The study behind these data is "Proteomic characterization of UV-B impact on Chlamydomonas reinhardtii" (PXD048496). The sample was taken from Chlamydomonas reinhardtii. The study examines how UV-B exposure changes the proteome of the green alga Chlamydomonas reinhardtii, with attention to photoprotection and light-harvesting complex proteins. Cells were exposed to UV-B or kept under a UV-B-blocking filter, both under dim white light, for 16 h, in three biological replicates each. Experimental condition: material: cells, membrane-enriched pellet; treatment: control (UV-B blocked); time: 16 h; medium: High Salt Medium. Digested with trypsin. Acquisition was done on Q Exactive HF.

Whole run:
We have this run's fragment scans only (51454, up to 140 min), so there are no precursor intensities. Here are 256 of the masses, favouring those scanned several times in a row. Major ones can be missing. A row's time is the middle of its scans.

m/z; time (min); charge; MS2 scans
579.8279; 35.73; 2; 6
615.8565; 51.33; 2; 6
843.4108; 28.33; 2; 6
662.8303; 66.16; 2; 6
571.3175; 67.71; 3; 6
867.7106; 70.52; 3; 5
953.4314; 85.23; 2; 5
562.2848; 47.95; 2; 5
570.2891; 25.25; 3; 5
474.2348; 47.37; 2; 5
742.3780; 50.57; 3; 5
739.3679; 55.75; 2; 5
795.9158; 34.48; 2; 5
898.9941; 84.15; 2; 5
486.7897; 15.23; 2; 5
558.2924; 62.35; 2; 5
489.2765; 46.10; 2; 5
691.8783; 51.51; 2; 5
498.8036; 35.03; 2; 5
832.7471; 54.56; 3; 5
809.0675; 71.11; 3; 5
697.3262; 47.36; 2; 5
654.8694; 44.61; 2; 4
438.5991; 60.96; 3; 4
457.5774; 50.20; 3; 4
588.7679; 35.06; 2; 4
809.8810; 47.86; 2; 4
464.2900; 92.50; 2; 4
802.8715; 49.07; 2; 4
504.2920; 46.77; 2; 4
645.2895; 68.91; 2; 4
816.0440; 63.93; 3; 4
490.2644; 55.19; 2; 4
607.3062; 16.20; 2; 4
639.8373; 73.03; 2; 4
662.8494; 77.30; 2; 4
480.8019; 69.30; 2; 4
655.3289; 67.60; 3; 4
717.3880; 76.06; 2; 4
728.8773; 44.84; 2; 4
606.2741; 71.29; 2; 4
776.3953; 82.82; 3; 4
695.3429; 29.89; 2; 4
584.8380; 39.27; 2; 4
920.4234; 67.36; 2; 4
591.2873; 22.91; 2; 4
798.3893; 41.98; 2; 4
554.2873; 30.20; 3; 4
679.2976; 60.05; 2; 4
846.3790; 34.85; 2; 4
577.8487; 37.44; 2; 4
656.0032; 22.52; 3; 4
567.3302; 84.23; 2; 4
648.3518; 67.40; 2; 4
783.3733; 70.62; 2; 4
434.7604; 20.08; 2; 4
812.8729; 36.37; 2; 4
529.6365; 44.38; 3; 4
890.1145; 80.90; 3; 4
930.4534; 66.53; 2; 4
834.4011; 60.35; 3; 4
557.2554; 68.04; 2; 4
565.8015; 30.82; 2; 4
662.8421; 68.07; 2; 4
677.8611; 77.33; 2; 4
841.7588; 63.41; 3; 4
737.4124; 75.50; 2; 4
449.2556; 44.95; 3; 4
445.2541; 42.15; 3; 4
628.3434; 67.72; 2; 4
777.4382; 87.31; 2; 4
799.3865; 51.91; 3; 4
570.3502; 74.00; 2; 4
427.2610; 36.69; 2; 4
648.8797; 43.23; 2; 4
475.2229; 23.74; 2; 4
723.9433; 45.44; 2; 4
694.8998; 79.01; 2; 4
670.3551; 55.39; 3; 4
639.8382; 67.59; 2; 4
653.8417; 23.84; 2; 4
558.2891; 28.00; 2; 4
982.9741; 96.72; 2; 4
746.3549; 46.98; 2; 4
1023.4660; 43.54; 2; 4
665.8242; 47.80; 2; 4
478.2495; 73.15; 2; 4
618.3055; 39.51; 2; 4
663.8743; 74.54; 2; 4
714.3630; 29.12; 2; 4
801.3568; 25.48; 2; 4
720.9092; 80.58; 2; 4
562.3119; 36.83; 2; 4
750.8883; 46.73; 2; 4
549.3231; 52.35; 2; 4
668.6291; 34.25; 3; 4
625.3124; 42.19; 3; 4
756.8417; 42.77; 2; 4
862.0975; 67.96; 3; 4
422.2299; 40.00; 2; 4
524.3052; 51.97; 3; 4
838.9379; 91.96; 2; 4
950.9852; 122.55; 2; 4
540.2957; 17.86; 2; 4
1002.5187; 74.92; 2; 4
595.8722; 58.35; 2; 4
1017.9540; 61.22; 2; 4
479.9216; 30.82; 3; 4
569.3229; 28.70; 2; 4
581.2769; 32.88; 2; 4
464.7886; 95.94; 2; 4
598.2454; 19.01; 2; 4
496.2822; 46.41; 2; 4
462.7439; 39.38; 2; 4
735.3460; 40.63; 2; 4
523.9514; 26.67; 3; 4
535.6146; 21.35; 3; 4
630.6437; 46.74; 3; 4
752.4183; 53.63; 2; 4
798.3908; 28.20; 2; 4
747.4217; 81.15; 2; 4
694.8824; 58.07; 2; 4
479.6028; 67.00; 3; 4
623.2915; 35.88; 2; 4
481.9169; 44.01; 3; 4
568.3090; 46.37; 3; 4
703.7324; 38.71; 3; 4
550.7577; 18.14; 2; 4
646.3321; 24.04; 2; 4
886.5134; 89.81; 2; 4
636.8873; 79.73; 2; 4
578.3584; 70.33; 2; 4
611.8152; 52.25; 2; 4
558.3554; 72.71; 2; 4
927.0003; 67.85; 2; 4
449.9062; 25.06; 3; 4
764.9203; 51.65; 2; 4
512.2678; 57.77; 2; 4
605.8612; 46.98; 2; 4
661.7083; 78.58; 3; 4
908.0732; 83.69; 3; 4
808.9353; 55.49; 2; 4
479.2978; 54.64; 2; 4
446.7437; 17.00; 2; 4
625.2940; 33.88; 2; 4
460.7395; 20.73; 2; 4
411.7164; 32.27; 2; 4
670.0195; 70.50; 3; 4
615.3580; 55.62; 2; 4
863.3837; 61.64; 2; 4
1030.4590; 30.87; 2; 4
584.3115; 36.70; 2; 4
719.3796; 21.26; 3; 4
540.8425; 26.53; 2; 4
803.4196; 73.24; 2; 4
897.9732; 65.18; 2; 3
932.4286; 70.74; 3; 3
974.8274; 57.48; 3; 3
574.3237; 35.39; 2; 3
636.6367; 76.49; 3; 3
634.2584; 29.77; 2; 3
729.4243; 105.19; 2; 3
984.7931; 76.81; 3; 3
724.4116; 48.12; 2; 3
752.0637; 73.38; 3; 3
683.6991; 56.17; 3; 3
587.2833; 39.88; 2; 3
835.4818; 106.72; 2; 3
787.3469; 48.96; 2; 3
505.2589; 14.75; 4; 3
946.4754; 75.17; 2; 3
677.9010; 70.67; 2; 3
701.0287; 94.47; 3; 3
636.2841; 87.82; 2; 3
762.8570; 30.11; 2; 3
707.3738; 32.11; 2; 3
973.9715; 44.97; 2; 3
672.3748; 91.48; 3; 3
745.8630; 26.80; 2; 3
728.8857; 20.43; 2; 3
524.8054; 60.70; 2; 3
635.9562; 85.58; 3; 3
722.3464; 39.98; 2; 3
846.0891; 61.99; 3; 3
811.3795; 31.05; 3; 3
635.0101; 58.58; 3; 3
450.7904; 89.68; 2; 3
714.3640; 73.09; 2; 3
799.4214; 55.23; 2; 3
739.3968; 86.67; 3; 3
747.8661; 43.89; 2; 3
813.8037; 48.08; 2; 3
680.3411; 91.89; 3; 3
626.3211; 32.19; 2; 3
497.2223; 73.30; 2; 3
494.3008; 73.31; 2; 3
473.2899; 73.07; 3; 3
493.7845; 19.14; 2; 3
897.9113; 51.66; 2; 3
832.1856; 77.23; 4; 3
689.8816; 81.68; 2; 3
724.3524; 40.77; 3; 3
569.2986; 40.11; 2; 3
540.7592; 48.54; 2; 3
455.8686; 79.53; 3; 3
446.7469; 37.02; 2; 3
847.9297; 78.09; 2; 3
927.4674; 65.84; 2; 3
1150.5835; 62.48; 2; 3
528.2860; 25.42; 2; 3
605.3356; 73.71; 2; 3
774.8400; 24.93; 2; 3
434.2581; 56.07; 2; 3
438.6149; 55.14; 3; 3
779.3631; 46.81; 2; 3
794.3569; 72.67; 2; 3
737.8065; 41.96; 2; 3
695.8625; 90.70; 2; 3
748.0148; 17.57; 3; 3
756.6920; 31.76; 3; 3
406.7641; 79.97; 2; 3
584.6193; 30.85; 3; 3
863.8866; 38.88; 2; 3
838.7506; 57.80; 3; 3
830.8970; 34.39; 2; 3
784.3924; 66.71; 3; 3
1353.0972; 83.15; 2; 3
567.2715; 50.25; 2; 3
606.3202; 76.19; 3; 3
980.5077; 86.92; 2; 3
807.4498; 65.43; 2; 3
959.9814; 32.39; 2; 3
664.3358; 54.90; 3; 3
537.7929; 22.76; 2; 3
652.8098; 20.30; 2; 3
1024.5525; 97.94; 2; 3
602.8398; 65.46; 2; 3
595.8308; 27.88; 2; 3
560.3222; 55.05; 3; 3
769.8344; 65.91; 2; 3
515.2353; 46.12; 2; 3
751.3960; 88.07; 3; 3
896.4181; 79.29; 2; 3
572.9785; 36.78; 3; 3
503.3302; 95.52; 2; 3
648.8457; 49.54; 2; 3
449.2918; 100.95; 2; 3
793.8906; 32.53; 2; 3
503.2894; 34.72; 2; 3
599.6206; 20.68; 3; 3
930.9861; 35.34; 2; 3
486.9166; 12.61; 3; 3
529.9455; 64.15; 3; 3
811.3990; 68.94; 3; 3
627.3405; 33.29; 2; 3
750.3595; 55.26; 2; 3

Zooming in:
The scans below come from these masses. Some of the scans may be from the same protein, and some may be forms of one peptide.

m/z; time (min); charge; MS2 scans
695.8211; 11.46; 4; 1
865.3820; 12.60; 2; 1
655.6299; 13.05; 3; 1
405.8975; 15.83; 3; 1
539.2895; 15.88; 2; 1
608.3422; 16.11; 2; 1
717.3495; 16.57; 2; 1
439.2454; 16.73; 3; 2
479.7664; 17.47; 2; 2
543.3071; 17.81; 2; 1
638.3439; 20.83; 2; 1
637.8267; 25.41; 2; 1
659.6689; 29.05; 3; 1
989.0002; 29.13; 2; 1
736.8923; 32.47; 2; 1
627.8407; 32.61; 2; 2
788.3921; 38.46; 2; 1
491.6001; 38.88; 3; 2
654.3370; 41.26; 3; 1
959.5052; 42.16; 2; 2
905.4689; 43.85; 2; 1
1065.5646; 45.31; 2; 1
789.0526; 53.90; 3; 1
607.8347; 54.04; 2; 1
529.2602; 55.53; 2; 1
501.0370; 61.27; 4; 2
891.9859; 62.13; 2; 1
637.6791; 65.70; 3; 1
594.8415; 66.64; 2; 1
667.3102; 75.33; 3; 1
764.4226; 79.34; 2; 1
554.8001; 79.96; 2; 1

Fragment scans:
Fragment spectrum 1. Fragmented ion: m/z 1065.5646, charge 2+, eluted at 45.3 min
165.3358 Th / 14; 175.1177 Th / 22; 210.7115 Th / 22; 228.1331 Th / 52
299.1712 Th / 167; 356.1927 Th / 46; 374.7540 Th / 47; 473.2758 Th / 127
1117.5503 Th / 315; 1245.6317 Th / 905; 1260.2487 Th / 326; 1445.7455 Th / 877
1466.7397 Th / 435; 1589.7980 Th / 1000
Explained peaks: [(175.12, "y1"), (473.28, "y4"), (1245.63, "y12"), (1445.75, "y14"), (1589.80, "y16"), (228.13, "b2"), (299.17, "b3")]
Peptide candidates:
#1 VQALQGSSLGAAC[Carbamidomethyl]LSNVAVQR isolated at M+1	fairly high
Protein: SET domain-containing protein (CHLRE_08g368700v5, A0A2K3DH51)

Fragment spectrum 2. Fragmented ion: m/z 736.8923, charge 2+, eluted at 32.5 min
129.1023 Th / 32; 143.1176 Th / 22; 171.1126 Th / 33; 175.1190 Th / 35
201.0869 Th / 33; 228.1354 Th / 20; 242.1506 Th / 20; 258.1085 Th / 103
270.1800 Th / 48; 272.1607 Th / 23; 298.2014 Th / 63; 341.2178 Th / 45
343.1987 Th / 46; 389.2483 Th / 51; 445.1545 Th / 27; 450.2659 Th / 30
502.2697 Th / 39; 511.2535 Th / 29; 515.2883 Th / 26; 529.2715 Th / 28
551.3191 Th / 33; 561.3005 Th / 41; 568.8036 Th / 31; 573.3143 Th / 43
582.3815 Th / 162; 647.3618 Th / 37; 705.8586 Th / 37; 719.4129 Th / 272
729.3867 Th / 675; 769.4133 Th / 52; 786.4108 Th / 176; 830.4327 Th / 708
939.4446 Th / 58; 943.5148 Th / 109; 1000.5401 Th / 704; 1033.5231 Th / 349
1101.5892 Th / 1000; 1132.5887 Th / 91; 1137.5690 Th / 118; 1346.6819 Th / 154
Explained peaks: [(175.12, "y1"), (389.25, "y3"), (171.11, "b2"), (242.15, "b3"), (341.22, "b4"), (769.41, "b8"), (551.32, "b6-H2O"), (143.12, "a2")]
Peptide candidates:
#1 GLAVVEAEAPM[Oxidation]TIR	fairly high
Protein: 3'-5' exonuclease domain-containing protein (CHLRE_10g451300v5, A0A2K3DB72)

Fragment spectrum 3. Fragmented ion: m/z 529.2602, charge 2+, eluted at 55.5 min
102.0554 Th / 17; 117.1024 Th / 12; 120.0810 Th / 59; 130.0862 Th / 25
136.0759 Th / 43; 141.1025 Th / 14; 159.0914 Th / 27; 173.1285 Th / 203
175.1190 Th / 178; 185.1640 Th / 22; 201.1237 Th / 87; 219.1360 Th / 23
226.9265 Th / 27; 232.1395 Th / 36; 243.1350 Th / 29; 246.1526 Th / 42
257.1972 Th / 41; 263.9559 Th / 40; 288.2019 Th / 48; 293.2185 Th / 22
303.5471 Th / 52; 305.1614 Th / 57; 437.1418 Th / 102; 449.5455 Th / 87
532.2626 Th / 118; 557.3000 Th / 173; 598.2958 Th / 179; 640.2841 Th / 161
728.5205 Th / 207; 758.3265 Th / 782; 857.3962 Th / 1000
Explained peaks: [(175.12, "y1"), (598.30, "y4"), (758.33, "y5"), (857.40, "y6"), (201.12, "b2"), (305.16, "y2-NH3"), (173.13, "a2"), (102.06, "imm E"), (120.08, "imm F")]
Peptide candidates:
#1 SIVC[Carbamidomethyl]EFFR	high
Protein: C3H1-type domain-containing protein (CHLRE_01g014050v5, A0A2K3E5M6)

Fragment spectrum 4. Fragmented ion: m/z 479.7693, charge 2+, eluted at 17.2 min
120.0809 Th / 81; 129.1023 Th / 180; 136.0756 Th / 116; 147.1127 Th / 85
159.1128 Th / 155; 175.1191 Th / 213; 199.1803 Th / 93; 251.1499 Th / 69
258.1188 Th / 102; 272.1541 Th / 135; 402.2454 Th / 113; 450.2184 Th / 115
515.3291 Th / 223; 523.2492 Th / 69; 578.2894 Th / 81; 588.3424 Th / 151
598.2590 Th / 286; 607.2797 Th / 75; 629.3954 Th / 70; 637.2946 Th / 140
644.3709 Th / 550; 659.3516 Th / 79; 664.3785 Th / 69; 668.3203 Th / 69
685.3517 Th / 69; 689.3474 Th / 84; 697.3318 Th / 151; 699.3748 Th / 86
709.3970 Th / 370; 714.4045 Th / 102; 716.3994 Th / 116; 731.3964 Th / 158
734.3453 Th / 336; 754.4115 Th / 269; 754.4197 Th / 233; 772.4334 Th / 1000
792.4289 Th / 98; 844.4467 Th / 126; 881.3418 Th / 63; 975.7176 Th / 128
Explained peaks: [(175.12, "y1"), (402.25, "y3"), (515.33, "y4"), (644.37, "y5"), (772.43, "y6"), (754.42, "y6-H2O"), (159.11, "a2")]
Peptide candidates:
#1 SVQELINR	high
Protein: Intraflagellar transport protein 122 homolog (IFT122, H9CTG6)

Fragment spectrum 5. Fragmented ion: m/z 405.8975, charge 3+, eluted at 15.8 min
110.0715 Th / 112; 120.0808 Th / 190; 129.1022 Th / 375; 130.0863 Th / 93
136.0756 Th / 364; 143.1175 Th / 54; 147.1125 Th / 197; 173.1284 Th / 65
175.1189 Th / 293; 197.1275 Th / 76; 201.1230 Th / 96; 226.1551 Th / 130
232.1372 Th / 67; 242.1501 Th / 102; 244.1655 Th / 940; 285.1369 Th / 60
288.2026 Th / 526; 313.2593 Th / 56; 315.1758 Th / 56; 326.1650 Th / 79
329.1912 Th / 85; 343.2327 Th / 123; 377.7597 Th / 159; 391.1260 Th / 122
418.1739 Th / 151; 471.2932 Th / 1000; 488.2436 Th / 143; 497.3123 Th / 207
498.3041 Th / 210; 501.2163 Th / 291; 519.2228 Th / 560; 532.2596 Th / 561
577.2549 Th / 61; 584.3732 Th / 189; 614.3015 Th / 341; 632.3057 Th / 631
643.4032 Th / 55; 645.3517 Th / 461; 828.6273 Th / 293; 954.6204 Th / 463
Explained peaks: [(147.11, "y1"), (244.17, "y2"), (343.23, "y3"), (471.29, "y5"), (584.37, "y6"), (418.17, "b3"), (519.22, "b4"), (632.31, "b5"), (129.10, "y1-H2O"), (130.09, "y1-NH3"), (226.16, "y2-H2O"), (501.22, "b4-H2O"), (614.30, "b5-H2O"), (197.13, "internal-VP"), (242.15, "internal-IGA"), (391.13, "internal-C[Carbamidomethyl]ET")]
Peptide candidates:
#1 KC[Carbamidomethyl]ETIIGAVPK	high
Protein: Thioredoxin M-type, chloroplastic (TRXM, P23400)

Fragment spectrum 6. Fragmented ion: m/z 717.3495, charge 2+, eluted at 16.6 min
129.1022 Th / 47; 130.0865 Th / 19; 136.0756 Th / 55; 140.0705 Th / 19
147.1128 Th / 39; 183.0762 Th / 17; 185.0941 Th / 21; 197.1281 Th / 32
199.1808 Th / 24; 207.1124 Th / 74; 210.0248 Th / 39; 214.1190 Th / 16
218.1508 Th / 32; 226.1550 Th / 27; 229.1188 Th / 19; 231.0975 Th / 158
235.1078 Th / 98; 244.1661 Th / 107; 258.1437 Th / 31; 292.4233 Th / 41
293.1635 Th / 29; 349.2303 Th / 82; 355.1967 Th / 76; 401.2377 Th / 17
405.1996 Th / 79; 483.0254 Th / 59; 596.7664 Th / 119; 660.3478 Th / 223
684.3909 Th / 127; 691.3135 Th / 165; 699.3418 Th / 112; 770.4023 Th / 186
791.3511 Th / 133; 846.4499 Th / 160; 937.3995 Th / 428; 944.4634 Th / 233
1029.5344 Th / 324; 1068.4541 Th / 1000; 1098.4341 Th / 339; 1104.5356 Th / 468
Explained peaks: [(147.11, "y1"), (244.17, "y2"), (660.35, "y6"), (846.45, "y8"), (1104.54, "y10"), (231.10, "b2"), (129.10, "y1-H2O"), (130.09, "y1-NH3"), (226.16, "y2-H2O"), (355.20, "y3-H2O")]
Peptide candidates:
#1 TEVEESVTSVEPK	fairly high
Protein: Protein kinase domain-containing protein (CHLRE_03g164900v5, A0A2K3DWM7)

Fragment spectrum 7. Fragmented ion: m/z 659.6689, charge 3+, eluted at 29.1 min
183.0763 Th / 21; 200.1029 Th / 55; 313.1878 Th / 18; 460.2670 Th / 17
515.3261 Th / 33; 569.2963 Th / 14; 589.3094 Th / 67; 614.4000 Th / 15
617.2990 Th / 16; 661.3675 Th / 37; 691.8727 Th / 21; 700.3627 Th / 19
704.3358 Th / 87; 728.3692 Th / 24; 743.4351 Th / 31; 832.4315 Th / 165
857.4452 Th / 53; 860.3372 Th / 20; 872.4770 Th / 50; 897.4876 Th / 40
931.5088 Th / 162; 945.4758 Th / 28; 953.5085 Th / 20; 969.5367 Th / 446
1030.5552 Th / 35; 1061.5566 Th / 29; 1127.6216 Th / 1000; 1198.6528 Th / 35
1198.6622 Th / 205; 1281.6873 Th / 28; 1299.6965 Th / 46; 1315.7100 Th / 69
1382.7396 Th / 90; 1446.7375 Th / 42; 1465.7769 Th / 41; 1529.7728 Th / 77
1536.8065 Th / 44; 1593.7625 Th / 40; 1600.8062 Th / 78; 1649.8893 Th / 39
Explained peaks: [(460.27, "y3"), (589.31, "y4"), (704.34, "y5"), (832.43, "y6"), (931.51, "y7"), (1030.56, "y8"), (1127.62, "y9"), (1198.66, "y10"), (1299.70, "y11"), (1446.74, "y12"), (1593.76, "y13"), (200.10, "b2"), (313.19, "b3"), (1281.69, "y11-H2O"), (1382.74, "y12-CH4SO"), (1529.77, "y13-CH4SO"), (1600.81, "y14-CH4SO"), (183.08, "b2-NH3")]
Peptide candidates:
#1 AQLAM[Oxidation]M[Oxidation]TAPVVKDEWVR	high
Protein: GPR1/FUN34/yaaH family protein (CHLRE_17g702950v5, A0A2K3CP19)

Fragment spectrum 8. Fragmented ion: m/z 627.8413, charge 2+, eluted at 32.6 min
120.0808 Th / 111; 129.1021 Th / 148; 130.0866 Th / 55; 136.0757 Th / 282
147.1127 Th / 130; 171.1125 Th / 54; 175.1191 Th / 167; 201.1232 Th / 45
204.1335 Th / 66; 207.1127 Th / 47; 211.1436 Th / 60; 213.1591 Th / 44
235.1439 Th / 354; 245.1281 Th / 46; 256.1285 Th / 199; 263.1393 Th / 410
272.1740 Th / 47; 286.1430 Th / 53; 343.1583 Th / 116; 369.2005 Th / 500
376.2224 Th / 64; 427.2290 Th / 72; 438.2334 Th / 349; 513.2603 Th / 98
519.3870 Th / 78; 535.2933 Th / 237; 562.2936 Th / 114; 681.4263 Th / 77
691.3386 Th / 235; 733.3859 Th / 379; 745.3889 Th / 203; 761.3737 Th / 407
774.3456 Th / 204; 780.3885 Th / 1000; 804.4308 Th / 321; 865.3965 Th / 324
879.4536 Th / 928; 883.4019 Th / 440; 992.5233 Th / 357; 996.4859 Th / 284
Explained peaks: [(147.11, "y1"), (204.13, "y2"), (438.23, "y4"), (780.39, "y8"), (879.45, "y9"), (263.14, "b2"), (376.22, "b3"), (129.10, "y1-H2O"), (130.09, "y1-NH3"), (245.13, "b2-H2O"), (235.14, "a2"), (171.11, "internal-AV"), (213.16, "internal-IV"), (343.16, "internal-VGDA"), (136.08, "imm Y")]
Peptide candidates:
#1 VYIVGDAVAYGK	high
Protein: Uncharacterized protein (CHLRE_05g232752v5, A0A2K3DRW2)

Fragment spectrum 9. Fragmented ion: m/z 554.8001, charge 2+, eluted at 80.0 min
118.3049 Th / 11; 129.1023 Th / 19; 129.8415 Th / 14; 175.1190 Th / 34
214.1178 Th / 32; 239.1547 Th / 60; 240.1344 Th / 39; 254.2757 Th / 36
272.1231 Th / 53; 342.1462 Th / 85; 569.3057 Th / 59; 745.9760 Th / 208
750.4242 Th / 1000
Explained peaks: [(175.12, "y1"), (750.42, "y6"), (569.31, "b5"), (342.15, "b3-NH3")]
Peptide candidates:
#1 NPFPLFFAR	low
Protein: AMP deaminase (CHLRE_12g531700v5, A0A2K3D4U9), if the peptide is right

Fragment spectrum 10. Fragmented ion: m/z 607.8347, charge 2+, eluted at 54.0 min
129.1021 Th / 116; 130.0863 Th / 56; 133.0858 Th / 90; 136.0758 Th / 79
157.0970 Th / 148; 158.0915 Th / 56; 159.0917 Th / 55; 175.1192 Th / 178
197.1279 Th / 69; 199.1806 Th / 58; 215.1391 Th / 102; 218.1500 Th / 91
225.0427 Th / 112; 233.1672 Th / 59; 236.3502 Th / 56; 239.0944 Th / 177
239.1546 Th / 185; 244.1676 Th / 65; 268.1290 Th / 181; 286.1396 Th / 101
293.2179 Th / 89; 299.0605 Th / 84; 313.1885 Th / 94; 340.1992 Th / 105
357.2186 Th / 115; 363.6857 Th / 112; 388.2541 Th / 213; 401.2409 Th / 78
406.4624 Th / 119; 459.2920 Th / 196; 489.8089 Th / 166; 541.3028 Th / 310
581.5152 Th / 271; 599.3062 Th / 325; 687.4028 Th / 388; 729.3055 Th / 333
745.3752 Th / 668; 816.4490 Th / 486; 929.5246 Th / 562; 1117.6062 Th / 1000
Explained peaks: [(218.15, "y2"), (388.25, "y4"), (459.29, "y5"), (687.40, "y7"), (816.45, "y8"), (929.52, "y9"), (1117.61, "y11"), (286.14, "b3"), (129.10, "y1-H2O"), (130.09, "y1-NH3"), (268.13, "b3-H2O"), (157.10, "a2"), (197.13, "internal-TL-H2O"), (215.14, "internal-TL"), (313.19, "internal-AGLA")]
Peptide candidates:
#1 PSTLEDLAGLAK	high
Protein: TLC domain-containing protein (CHLRE_09g401100v5, A0A2K3DCT3)

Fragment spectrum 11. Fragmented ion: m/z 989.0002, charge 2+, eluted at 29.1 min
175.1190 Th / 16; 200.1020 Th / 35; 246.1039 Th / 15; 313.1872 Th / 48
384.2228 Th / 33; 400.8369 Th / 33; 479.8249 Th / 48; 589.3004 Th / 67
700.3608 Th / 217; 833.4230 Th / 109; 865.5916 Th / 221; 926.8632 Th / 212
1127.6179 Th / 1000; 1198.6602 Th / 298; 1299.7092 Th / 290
Same neutral mass as scan 7, at another charge and at about the same time. Recurring here: that scan's b2, b3, y4, y9, y10 and y11.
Explained peaks: [(175.12, "y1"), (589.30, "y4"), (1127.62, "y9"), (1198.66, "y10"), (1299.71, "y11"), (200.10, "b2"), (313.19, "b3"), (384.22, "b4")]
Peptide candidates:
#1 AQLAM[Oxidation]M[Oxidation]TAPVVKDEWVR	high
Protein: GPR1/FUN34/yaaH family protein (CHLRE_17g702950v5, A0A2K3CP19)

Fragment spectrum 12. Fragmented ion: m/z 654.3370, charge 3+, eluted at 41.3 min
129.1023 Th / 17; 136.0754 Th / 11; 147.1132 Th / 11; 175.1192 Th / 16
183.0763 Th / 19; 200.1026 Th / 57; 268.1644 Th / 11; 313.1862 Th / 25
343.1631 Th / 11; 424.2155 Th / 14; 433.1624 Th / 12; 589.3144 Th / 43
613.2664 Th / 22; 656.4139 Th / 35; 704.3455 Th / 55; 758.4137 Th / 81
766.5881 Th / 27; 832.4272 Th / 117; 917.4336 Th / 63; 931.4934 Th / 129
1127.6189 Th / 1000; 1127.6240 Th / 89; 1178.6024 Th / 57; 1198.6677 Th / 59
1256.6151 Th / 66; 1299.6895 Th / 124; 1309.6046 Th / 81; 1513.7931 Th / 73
Against scan 7, the neutral mass is about 16.00 Da lighter. Recurring here: that scan's b3, y4, y5, y6, y7, y9, y10 and y11.
Explained peaks: [(175.12, "y1"), (589.31, "y4"), (704.35, "y5"), (832.43, "y6"), (931.49, "y7"), (1127.62, "y9"), (1198.67, "y10"), (1299.69, "y11"), (200.10, "b2"), (313.19, "b3"), (183.08, "b2-NH3"), (268.16, "internal-APV")]
Peptide candidates:
#1 AQLAM[Oxidation]MTAPVVKDEWVR	low
#2 AQLAMM[Oxidation]TAPVVKDEWVR	low
The fragments leave the site open.
Protein: GPR1/FUN34/yaaH family protein (CHLRE_17g702950v5, A0A2K3CP19)

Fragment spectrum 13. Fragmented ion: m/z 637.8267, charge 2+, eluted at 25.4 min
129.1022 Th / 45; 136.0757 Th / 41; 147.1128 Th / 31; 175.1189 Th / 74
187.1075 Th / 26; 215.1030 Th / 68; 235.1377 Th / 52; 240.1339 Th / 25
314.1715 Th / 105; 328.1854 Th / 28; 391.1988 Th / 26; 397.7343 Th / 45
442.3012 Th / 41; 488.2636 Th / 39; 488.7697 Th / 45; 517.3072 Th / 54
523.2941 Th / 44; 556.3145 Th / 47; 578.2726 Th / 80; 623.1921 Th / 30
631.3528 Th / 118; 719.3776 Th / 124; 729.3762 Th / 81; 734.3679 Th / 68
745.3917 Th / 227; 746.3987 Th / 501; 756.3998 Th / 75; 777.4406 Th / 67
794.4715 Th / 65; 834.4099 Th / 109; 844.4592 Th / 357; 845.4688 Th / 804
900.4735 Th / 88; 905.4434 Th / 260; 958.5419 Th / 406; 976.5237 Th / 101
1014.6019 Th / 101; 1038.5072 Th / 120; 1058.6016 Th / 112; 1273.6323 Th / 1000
Explained peaks: [(175.12, "y1"), (556.31, "y5"), (719.38, "y6"), (834.41, "y7"), (905.44, "y8"), (136.08, "imm Y")]
Peptide candidates:
#1 GAAGLADYNPVAR	fairly high
Protein: Calponin-homology (CH) domain-containing protein (CHLRE_17g720500v5, A0A2K3CQA4)

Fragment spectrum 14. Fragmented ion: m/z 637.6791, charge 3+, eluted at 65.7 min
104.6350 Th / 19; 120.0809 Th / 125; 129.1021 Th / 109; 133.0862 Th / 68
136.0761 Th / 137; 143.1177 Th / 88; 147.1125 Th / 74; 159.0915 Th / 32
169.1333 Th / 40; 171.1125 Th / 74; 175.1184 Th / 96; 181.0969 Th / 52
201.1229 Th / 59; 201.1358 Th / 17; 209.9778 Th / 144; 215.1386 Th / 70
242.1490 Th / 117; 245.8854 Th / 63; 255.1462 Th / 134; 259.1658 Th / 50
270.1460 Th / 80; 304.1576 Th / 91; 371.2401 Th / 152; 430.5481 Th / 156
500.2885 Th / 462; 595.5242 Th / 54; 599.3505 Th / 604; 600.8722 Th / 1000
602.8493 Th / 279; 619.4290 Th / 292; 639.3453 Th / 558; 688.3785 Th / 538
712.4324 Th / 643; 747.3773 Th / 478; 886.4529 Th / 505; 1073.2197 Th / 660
Explained peaks: [(175.12, "y1"), (371.24, "y3"), (500.29, "y4"), (599.35, "y5"), (712.43, "y6"), (171.11, "b2"), (242.15, "b3"), (255.15, "y2-NH3"), (143.12, "a2")]
Peptide candidates:
#1 GLAASSDIANDALIVEVPR	fairly high
Protein: SET domain-containing protein (CHLRE_08g368700v5, A0A2K3DH51)

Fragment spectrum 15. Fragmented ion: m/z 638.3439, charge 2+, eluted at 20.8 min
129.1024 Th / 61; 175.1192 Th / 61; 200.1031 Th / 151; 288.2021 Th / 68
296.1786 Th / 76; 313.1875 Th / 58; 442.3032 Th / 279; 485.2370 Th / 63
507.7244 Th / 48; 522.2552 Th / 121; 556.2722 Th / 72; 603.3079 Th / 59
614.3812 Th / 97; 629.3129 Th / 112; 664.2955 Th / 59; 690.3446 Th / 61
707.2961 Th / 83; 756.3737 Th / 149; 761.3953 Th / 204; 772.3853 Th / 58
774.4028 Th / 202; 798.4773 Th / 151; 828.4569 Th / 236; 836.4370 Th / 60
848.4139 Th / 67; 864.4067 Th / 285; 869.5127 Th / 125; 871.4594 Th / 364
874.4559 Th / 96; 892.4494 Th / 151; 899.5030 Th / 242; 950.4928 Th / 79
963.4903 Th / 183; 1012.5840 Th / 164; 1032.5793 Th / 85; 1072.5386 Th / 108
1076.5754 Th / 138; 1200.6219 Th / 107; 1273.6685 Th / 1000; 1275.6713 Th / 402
Relative to scan 7, the neutral mass is about 701.31 Da lighter. The peaks in common include scan 7's b2 and b3. Shifted by that mass: that scan's y13 to 892.45 (y8 here).
Explained peaks: [(442.30, "y4"), (614.38, "y6"), (892.45, "y8"), (963.49, "y9"), (1076.58, "y10"), (200.10, "b2"), (313.19, "b3"), (129.10, "y1-H2O"), (828.46, "y8-CH4SO"), (874.46, "y8-H2O"), (1012.58, "y10-CH4SO"), (1275.67, "parent")]
Peptide candidates:
#1 AQLAMM[Oxidation]TAPVVK	low
#2 AQLAM[Oxidation]MTAPVVK	very low
The fragments leave the site open.
Protein: GPR1/FUN34/yaaH family protein (CHLRE_17g702950v5, A0A2K3CP19)

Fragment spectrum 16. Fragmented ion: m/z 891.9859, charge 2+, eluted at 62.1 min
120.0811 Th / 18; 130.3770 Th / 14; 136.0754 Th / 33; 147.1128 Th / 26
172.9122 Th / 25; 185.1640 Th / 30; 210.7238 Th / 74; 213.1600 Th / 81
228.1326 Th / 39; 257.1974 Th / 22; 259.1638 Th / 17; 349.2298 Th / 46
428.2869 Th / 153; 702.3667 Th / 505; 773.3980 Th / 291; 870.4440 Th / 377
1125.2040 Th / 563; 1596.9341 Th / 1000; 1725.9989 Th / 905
Explained peaks: [(147.11, "y1"), (702.37, "y6"), (773.40, "y7"), (213.16, "b2"), (185.16, "a2")]
Peptide candidates:
#1 VLLMTLQNPAPTLEDK	fairly high
Protein: Protein kinase domain-containing protein (CHLRE_03g164900v5, A0A2K3DWM7)

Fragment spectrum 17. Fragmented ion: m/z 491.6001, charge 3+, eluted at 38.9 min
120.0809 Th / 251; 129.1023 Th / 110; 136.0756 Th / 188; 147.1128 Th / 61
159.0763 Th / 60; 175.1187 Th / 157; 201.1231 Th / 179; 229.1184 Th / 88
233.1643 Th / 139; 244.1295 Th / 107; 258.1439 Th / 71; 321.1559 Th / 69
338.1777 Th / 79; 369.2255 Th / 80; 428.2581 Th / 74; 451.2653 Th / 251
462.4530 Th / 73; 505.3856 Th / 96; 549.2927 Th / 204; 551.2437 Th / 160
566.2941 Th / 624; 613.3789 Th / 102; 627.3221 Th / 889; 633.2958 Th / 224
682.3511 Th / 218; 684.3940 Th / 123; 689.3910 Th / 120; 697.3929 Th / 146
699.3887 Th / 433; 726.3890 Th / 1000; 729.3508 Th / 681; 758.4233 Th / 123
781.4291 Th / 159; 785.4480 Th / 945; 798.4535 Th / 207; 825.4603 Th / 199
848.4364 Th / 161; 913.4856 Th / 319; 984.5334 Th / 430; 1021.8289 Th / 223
Explained peaks: [(147.11, "y1"), (699.39, "y6"), (798.45, "y7"), (913.49, "y8"), (129.10, "y1-H2O"), (781.43, "y7-NH3"), (549.29, "b10-H2O^2"), (233.16, "a2"), (120.08, "imm F")]
Peptide candidates:
#1 LFDLADVANRNPK	fairly high
Protein: Uncharacterized protein (CHLRE_02g102450v5, A0A2K3E2F3)
Another precursor seems to contribute: SAVVGTFFR [z=2] - b2 159.08, y1 175.12, b3 258.14, y5 627.32, y6 726.39, y7 825.46

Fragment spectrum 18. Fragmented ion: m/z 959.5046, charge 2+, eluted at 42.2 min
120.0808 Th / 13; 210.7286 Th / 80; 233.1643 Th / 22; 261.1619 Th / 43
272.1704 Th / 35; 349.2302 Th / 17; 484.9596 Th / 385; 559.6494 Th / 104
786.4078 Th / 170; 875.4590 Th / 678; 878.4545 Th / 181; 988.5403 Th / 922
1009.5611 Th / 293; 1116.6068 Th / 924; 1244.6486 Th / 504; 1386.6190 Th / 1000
Explained peaks: [(272.17, "y2"), (875.46, "y9"), (988.54, "y10"), (1116.61, "y11"), (1244.65, "y12"), (261.16, "b2"), (233.16, "a2"), (120.08, "imm F")]
Peptide candidates:
#1 FLSPTGAQQLSTGSLSAPR	fairly high
Protein: ubiquitinyl hydrolase 1 (CHLRE_07g336200v5, A0A2K3DKA3)

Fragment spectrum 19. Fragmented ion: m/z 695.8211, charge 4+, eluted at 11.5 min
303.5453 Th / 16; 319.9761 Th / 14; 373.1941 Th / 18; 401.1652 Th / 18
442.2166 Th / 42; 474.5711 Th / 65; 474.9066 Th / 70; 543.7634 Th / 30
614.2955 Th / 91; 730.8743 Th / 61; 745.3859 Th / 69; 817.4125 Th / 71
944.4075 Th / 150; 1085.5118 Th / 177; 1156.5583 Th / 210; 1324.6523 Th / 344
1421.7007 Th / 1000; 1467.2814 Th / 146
Explained peaks: [(745.39, "y6"), (373.19, "y6^2"), (1085.51, "y10"), (1156.56, "y11"), (614.30, "y12^2"), (1324.65, "y13"), (442.22, "y13^3"), (1421.70, "y14"), (474.57, "y14^3"), (944.41, "b10"), (474.91, "y14^3 iso1")]
Peptide candidates:
#1 AEGEDKDAAGASDAAPPAAGPDAPKESER	fairly high
Protein: MI domain-containing protein (CHLRE_06g259800v5, A0A2K3DML4)

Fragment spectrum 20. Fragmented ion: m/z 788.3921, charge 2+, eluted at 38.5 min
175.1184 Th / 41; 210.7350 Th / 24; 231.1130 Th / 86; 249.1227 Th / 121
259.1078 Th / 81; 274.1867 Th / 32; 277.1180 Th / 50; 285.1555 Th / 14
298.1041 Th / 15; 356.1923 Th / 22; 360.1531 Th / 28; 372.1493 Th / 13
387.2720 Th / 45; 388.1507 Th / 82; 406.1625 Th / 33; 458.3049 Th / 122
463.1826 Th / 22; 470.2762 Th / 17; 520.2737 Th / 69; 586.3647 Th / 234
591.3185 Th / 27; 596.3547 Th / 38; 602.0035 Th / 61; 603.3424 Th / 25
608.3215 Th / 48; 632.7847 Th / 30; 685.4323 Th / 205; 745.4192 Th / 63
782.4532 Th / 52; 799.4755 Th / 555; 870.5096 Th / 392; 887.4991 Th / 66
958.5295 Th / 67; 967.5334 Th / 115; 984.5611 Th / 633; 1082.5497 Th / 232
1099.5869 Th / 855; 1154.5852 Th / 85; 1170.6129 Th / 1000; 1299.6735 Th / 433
Explained peaks: [(175.12, "y1"), (274.19, "y2"), (387.27, "y3"), (458.30, "y4"), (586.36, "y5"), (685.43, "y6"), (799.48, "y7"), (870.51, "y8"), (984.56, "y9"), (1099.59, "y10"), (1170.61, "y11"), (1299.67, "y12"), (277.12, "b2"), (406.16, "b3"), (782.45, "y7-NH3"), (967.53, "y9-NH3"), (1082.55, "y10-NH3"), (259.11, "b2-H2O"), (388.15, "b3-H2O"), (249.12, "a2"), (285.16, "internal-ANV"), (372.15, "internal-ADNA"), (463.18, "internal-FEAD")]
Peptide candidates:
#1 EFEADNANVQALVR	high
Protein: Uncharacterized protein (CHLRE_12g534600v5, A8IVN6)

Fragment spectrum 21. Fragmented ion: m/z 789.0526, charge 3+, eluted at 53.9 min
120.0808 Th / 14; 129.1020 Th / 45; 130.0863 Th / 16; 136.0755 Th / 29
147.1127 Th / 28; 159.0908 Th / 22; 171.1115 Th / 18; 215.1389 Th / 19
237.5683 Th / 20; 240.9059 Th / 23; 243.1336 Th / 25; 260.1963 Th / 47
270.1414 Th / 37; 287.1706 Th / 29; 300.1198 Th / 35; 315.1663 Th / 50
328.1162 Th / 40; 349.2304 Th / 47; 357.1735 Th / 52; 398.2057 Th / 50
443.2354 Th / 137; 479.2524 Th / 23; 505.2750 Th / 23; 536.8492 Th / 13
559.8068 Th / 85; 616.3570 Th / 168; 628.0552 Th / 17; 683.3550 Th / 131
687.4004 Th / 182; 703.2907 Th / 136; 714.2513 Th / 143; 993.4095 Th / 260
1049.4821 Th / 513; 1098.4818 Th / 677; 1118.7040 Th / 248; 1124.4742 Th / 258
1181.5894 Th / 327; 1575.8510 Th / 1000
Explained peaks: no assignments
Peptide candidates: unassigned

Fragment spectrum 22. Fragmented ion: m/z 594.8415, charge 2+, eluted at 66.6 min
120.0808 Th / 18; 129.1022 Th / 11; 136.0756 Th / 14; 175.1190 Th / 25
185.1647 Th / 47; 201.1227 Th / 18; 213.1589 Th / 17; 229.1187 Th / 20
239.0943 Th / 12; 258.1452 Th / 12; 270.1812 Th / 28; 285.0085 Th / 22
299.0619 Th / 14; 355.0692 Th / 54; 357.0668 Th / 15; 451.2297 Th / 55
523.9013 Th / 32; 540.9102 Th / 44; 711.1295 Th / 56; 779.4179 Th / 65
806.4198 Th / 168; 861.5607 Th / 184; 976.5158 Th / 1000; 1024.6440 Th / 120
Explained peaks: [(175.12, "y1"), (451.23, "y3"), (806.42, "y6"), (976.52, "y8"), (213.16, "b2"), (270.18, "b3"), (185.16, "a2"), (120.08, "imm F")]
Peptide candidates:
#1 LVGLNQLFER	high
Protein: Uncharacterized protein (CHLRE_11g474950v5, A0A2K3D896)

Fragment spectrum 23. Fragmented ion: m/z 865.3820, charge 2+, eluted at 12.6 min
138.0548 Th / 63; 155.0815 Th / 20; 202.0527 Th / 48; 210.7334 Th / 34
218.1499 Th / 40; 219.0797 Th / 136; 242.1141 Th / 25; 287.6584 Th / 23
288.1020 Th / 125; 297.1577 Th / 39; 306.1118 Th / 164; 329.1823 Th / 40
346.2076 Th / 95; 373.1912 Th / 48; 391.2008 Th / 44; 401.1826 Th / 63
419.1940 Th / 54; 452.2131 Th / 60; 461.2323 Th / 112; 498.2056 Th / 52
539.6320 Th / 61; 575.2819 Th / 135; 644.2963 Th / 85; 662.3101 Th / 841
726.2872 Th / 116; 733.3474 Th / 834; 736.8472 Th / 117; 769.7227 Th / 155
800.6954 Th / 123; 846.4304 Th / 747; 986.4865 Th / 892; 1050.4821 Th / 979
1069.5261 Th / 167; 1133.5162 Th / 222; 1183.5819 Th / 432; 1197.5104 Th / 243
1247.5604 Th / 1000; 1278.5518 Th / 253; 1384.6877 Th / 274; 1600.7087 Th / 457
Explained peaks: no assignments
Peptide candidates: none found

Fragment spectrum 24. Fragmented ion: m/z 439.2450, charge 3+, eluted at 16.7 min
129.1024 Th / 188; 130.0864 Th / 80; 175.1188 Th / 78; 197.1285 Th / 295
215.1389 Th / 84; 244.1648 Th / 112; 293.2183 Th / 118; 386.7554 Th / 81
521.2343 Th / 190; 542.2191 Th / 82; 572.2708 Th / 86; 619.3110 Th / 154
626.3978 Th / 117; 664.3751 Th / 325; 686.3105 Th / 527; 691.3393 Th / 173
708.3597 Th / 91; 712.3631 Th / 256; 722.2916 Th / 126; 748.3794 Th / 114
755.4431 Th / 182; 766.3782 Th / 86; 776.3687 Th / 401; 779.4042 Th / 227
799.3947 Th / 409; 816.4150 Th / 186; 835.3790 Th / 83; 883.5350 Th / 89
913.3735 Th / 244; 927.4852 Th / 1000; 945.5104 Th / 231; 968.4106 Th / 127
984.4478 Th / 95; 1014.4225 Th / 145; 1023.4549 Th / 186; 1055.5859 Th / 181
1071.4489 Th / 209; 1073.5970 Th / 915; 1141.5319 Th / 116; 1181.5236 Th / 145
Explained peaks: [(386.76, "y6^2"), (1073.60, "y9"), (129.10, "y1-H2O"), (130.09, "y1-NH3"), (883.54, "y7-H2O"), (1055.59, "y9-H2O"), (215.14, "a2")]
Peptide candidates:
#1 ELGDEIRDLKK	low
Protein: Uncharacterized protein (CHLRE_12g519300v5, A8J635), if the peptide is right

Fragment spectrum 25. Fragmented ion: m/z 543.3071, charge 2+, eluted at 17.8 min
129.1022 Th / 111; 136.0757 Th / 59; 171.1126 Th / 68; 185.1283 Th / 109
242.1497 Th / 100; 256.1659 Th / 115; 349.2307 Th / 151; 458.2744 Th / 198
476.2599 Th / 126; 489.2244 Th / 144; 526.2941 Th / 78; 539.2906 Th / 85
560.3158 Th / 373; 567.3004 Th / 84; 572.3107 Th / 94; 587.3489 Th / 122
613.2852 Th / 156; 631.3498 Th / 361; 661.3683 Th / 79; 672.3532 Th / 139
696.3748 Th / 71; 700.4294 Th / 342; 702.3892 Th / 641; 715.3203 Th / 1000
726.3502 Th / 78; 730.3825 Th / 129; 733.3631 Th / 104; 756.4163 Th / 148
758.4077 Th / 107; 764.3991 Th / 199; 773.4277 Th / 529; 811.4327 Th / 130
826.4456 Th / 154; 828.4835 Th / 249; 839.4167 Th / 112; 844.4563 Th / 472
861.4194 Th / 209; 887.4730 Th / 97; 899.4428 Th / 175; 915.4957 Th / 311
Explained peaks: [(560.32, "y5"), (631.35, "y6"), (702.39, "y7"), (773.43, "y8"), (844.46, "y9"), (915.50, "y10"), (171.11, "b2"), (242.15, "b3"), (526.29, "b7"), (826.45, "y9-H2O"), (256.17, "internal-LAA")]
Peptide candidates:
#1 GLAAAAAGLQSR	high
Protein: Uncharacterized protein (CHLRE_05g232752v5, A0A2K3DRW2)

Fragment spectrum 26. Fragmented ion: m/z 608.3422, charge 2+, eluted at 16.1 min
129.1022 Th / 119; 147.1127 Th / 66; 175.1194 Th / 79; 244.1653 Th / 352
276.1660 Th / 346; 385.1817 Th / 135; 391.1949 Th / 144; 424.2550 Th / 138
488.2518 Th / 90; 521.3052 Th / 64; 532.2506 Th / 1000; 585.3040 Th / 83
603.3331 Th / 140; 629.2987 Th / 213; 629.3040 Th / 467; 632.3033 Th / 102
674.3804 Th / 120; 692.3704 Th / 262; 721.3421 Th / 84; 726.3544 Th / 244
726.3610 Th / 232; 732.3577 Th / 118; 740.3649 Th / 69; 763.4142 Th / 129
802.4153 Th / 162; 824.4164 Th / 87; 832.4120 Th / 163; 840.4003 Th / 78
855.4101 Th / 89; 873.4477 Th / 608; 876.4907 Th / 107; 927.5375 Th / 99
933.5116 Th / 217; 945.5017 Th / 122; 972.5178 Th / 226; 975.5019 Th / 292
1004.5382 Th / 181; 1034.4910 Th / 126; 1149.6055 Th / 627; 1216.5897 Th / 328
The same neutral mass as scan 5, at another charge and at about the same time. The peaks in common include that scan's b5, y1 and y2.
Explained peaks: [(147.11, "y1"), (244.17, "y2"), (632.30, "b5"), (802.42, "b7"), (873.45, "b8"), (972.52, "b9"), (129.10, "y1-H2O")]
Peptide candidates:
#1 KC[Carbamidomethyl]ETIIGAVPK	high
Protein: Thioredoxin M-type, chloroplastic (TRXM, P23400)

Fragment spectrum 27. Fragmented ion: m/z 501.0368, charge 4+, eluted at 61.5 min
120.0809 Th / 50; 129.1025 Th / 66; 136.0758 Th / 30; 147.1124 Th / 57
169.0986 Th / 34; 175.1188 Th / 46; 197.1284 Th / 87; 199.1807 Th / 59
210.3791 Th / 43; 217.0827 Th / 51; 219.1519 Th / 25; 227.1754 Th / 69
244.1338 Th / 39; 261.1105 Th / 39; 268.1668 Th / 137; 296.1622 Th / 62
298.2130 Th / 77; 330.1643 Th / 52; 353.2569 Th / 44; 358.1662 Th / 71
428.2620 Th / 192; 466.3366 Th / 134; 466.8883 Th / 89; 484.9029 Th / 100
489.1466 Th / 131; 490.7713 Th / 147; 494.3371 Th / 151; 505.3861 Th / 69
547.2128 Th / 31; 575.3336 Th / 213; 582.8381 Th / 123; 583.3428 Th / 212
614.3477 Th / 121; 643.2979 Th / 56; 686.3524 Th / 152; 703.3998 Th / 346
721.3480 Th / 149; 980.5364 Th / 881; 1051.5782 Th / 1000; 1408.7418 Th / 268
Explained peaks: [(147.11, "y1"), (980.54, "y8"), (490.77, "y8^2"), (1051.58, "y9"), (582.84, "y10^2"), (1408.74, "y12"), (227.18, "b2"), (298.21, "b3"), (494.34, "b5"), (129.10, "y1-H2O"), (199.18, "a2"), (466.34, "a5"), (169.10, "internal-AP"), (197.13, "internal-PV"), (268.17, "internal-APV"), (136.08, "imm Y")]
Peptide candidates:
#1 IIAPVVDEIAGEYKDKLK	fairly high
Protein: Thioredoxin M-type, chloroplastic (TRXM, P23400)

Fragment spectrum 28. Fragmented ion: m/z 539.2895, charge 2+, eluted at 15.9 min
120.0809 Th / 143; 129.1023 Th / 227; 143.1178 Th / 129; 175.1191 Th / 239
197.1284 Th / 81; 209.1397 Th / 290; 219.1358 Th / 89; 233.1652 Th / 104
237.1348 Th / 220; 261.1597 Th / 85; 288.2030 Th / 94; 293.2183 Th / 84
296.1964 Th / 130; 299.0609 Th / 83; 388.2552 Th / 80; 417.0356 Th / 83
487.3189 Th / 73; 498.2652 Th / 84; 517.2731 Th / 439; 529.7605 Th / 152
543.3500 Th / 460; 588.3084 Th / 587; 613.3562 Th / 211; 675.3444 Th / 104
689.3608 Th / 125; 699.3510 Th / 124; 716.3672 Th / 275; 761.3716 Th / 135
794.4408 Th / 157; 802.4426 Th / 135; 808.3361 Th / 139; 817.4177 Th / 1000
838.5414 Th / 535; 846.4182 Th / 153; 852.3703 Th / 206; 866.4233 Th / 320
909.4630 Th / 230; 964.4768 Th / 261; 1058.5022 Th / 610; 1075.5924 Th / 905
Explained peaks: [(175.12, "y1"), (517.27, "y5"), (588.31, "y6"), (716.37, "y7"), (817.42, "y8"), (964.48, "y9"), (261.16, "b2"), (689.36, "b7"), (233.17, "a2"), (120.08, "imm F")]
Peptide candidates:
#1 LFTQAGAVDR	high
Protein: Intraflagellar transport protein 122 homolog (IFT122, H9CTG6)

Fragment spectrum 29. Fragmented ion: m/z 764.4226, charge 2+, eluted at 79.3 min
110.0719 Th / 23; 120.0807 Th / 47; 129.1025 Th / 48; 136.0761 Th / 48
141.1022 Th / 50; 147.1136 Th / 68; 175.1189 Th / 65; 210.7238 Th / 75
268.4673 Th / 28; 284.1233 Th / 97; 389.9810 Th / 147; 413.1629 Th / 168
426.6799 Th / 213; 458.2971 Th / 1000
Explained peaks: [(147.11, "y1"), (458.30, "y4"), (284.12, "b3"), (413.16, "b4"), (129.10, "y1-H2O"), (141.10, "a2"), (120.08, "imm F")]
Peptide candidates:
#1 APDELGNIFLPTIK	fairly high
Protein: C3H1-type domain-containing protein (CHLRE_01g014050v5, A0A2K3E5M6)

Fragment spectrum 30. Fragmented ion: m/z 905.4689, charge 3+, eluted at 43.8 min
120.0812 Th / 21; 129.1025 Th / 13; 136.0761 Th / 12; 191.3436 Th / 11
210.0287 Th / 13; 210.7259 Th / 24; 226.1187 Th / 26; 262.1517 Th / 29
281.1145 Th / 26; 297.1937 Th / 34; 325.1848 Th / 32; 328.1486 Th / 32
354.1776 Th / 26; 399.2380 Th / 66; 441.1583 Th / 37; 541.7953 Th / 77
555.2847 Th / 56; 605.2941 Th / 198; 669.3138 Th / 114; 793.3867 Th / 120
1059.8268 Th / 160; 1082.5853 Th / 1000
Explained peaks: [(262.15, "y2"), (605.29, "y5"), (1082.59, "y10"), (541.80, "y10^2"), (226.12, "internal-PQ"), (328.15, "internal-PTE"), (354.18, "internal-PQQ")]
Peptide candidates:
#1 ASVTPTEPAPQAPQQQPPAVLLDDSR isolated at M+1	low
Protein: SET domain-containing protein (CHLRE_08g368700v5, A0A2K3DH51), if the peptide is right

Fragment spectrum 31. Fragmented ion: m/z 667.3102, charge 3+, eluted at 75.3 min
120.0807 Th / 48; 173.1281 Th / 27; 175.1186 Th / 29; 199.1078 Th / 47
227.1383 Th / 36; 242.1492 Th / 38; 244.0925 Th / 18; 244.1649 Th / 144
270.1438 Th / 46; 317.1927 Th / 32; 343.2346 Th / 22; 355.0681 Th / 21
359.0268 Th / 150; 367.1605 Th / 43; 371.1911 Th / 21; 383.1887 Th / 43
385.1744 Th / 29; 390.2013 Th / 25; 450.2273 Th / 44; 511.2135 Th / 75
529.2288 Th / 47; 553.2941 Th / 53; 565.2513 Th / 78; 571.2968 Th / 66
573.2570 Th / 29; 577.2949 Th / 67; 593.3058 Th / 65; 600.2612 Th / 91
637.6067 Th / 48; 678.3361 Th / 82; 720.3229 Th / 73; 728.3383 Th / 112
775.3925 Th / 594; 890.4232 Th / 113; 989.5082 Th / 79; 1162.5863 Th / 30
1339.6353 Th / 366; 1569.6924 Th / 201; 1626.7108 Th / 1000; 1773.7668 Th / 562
Explained peaks: [(175.12, "y1"), (317.19, "y3"), (593.31, "y5"), (577.29, "y9^2"), (1339.64, "y11"), (1569.69, "y13"), (1626.71, "y14"), (1773.77, "y15"), (227.14, "b2"), (120.08, "imm F")]
Peptide candidates:
#1 [Acetyl]-ALFGDDADREQFFEAAR	high
Protein: Uncharacterized protein (CHLRE_12g534600v5, A8IVN6)

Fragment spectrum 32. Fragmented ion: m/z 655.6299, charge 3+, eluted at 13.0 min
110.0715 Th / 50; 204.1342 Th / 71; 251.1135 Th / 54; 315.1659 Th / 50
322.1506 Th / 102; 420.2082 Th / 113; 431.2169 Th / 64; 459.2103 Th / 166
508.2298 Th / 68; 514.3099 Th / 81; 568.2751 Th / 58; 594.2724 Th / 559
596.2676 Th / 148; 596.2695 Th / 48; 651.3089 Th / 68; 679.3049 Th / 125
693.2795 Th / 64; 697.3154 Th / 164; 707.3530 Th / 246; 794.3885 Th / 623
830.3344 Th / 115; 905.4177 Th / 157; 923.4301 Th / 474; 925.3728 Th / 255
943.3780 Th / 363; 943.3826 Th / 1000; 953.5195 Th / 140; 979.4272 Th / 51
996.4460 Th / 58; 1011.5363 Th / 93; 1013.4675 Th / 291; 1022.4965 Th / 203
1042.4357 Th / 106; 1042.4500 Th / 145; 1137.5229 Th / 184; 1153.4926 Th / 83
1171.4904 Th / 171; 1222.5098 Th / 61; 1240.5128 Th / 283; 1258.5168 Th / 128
Explained peaks: [(204.13, "y2"), (420.21, "y4"), (594.27, "y6"), (707.35, "y7"), (794.39, "y8"), (923.43, "y9"), (1022.50, "y10"), (1137.52, "y11"), (251.11, "b2"), (322.15, "b3"), (459.21, "b4"), (596.27, "b5"), (697.32, "b6"), (943.38, "b8"), (1042.45, "b9"), (1171.49, "b10"), (1258.52, "b11"), (315.17, "y3-H2O"), (905.42, "y9-H2O"), (679.30, "b6-H2O"), (925.37, "b8-H2O"), (1153.49, "b10-H2O"), (1240.51, "b11-H2O"), (431.22, "a4"), (568.28, "a5"), (110.07, "imm H")]
Peptide candidates:
#1 [Acetyl]-AHAHHTMDVESLSSSEGK	high
Protein: GPR1/FUN34/yaaH family protein (CHLRE_17g702950v5, A0A2K3CP19)

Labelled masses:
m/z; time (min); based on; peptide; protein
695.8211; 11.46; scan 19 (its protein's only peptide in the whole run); AEGEDKDAAGASDAAPPAAGPDAPKESER; MI domain-containing protein (A0A2K3DML4) (rests on one peptide)
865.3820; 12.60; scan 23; unassigned; -
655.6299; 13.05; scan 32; [Acetyl]-AHAHHTMDVESLSSSEGK; GPR1/FUN34/yaaH family protein (A0A2K3CP19)
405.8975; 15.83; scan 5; KC[Carbamidomethyl]ETIIGAVPK; TRXM
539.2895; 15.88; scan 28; LFTQAGAVDR; IFT122
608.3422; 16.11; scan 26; KC[Carbamidomethyl]ETIIGAVPK; TRXM
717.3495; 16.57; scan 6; TEVEESVTSVEPK; Protein kinase domain-containing protein (A0A2K3DWM7)
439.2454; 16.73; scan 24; ELGDEIRDLKK (uncertain); Uncharacterized protein (A8J635), if the peptide is right
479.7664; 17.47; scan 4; SVQELINR; IFT122
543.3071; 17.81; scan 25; GLAAAAAGLQSR; Uncharacterized protein (A0A2K3DRW2)
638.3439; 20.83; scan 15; AQLAMM[Oxidation]TAPVVK (site uncertain); GPR1/FUN34/yaaH family protein (A0A2K3CP19)
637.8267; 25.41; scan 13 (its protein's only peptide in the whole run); GAAGLADYNPVAR; Calponin-homology (CH) domain-containing protein (A0A2K3CQA4) (rests on one peptide)
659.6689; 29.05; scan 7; AQLAM[Oxidation]M[Oxidation]TAPVVKDEWVR; GPR1/FUN34/yaaH family protein (A0A2K3CP19)
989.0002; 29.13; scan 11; AQLAM[Oxidation]M[Oxidation]TAPVVKDEWVR; GPR1/FUN34/yaaH family protein (A0A2K3CP19)
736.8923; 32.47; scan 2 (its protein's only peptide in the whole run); GLAVVEAEAPM[Oxidation]TIR; 3'-5' exonuclease domain-containing protein (A0A2K3DB72) (rests on one peptide)
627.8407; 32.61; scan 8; VYIVGDAVAYGK; Uncharacterized protein (A0A2K3DRW2)
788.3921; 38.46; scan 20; EFEADNANVQALVR; Uncharacterized protein (A8IVN6)
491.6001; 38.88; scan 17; LFDLADVANRNPK; Uncharacterized protein (A0A2K3E2F3)
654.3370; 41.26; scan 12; AQLAM[Oxidation]MTAPVVKDEWVR (site uncertain); GPR1/FUN34/yaaH family protein (A0A2K3CP19)
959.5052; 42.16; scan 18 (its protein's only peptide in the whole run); FLSPTGAQQLSTGSLSAPR; ubiquitinyl hydrolase 1 (A0A2K3DKA3) (rests on one peptide)
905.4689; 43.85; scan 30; ASVTPTEPAPQAPQQQPPAVLLDDSR isolated at M+1 (uncertain); SET domain-containing protein (A0A2K3DH51), if the peptide is right
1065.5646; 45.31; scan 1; VQALQGSSLGAAC[Carbamidomethyl]LSNVAVQR isolated at M+1; SET domain-containing protein (A0A2K3DH51)
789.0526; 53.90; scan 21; unassigned; -
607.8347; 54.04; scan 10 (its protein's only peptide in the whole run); PSTLEDLAGLAK; TLC domain-containing protein (A0A2K3DCT3) (rests on one peptide)
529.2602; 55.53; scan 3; SIVC[Carbamidomethyl]EFFR; C3H1-type domain-containing protein (A0A2K3E5M6)
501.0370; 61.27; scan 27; IIAPVVDEIAGEYKDKLK; TRXM
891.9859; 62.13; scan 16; VLLMTLQNPAPTLEDK; Protein kinase domain-containing protein (A0A2K3DWM7)
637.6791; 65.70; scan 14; GLAASSDIANDALIVEVPR; SET domain-containing protein (A0A2K3DH51)
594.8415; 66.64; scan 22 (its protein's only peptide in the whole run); LVGLNQLFER; Uncharacterized protein (A0A2K3D896) (rests on one peptide)
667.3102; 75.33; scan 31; [Acetyl]-ALFGDDADREQFFEAAR; Uncharacterized protein (A8IVN6)
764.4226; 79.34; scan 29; APDELGNIFLPTIK; C3H1-type domain-containing protein (A0A2K3E5M6)
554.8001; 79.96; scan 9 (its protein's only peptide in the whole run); NPFPLFFAR (uncertain); AMP deaminase (A0A2K3D4U9), if the peptide is right (rests on one peptide)

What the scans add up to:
- Scans 1 and 14: 2 peptides of SET domain-containing protein (CHLRE_08g368700v5, A0A2K3DH51). These scans cover residues 91-109 and 386-406 of its 517 residues. Scan 30 may belong here too.
- Scans 3 and 29: 2 peptides of C3H1-type domain-containing protein (CHLRE_01g014050v5, A0A2K3E5M6). These scans cover residues 66-79 and 91-98 of its 408 residues.
- Scans 4 and 28: 2 peptides of Intraflagellar transport protein 122 homolog (IFT122, H9CTG6). These scans cover residues 652-661 and 692-699 of its 1239 residues.
- Scans 5, 26 and 27: 2 peptides of Thioredoxin M-type, chloroplastic (TRXM, P23400). These scans cover residues 69-86 and 118-128 of its 140 residues.
- Scans 6 and 16: 2 peptides of Protein kinase domain-containing protein (CHLRE_03g164900v5, A0A2K3DWM7). These scans cover residues 250-265 and 698-710 of its 945 residues.
- Scans 7, 11, 12, 15 and 32: 3 peptides of GPR1/FUN34/yaaH family protein (CHLRE_17g702950v5, A0A2K3CP19). These scans cover residues 2-19 and 22-38 of its 223 residues.
- Scans 8 and 25: 2 peptides of Uncharacterized protein (CHLRE_05g232752v5, A0A2K3DRW2). These scans cover residues 434-445 and 496-507 of its 610 residues.
- Scans 20 and 31: 2 peptides of Uncharacterized protein (CHLRE_12g534600v5, A8IVN6). These scans cover residues 2-18 and 24-37 of its 201 residues.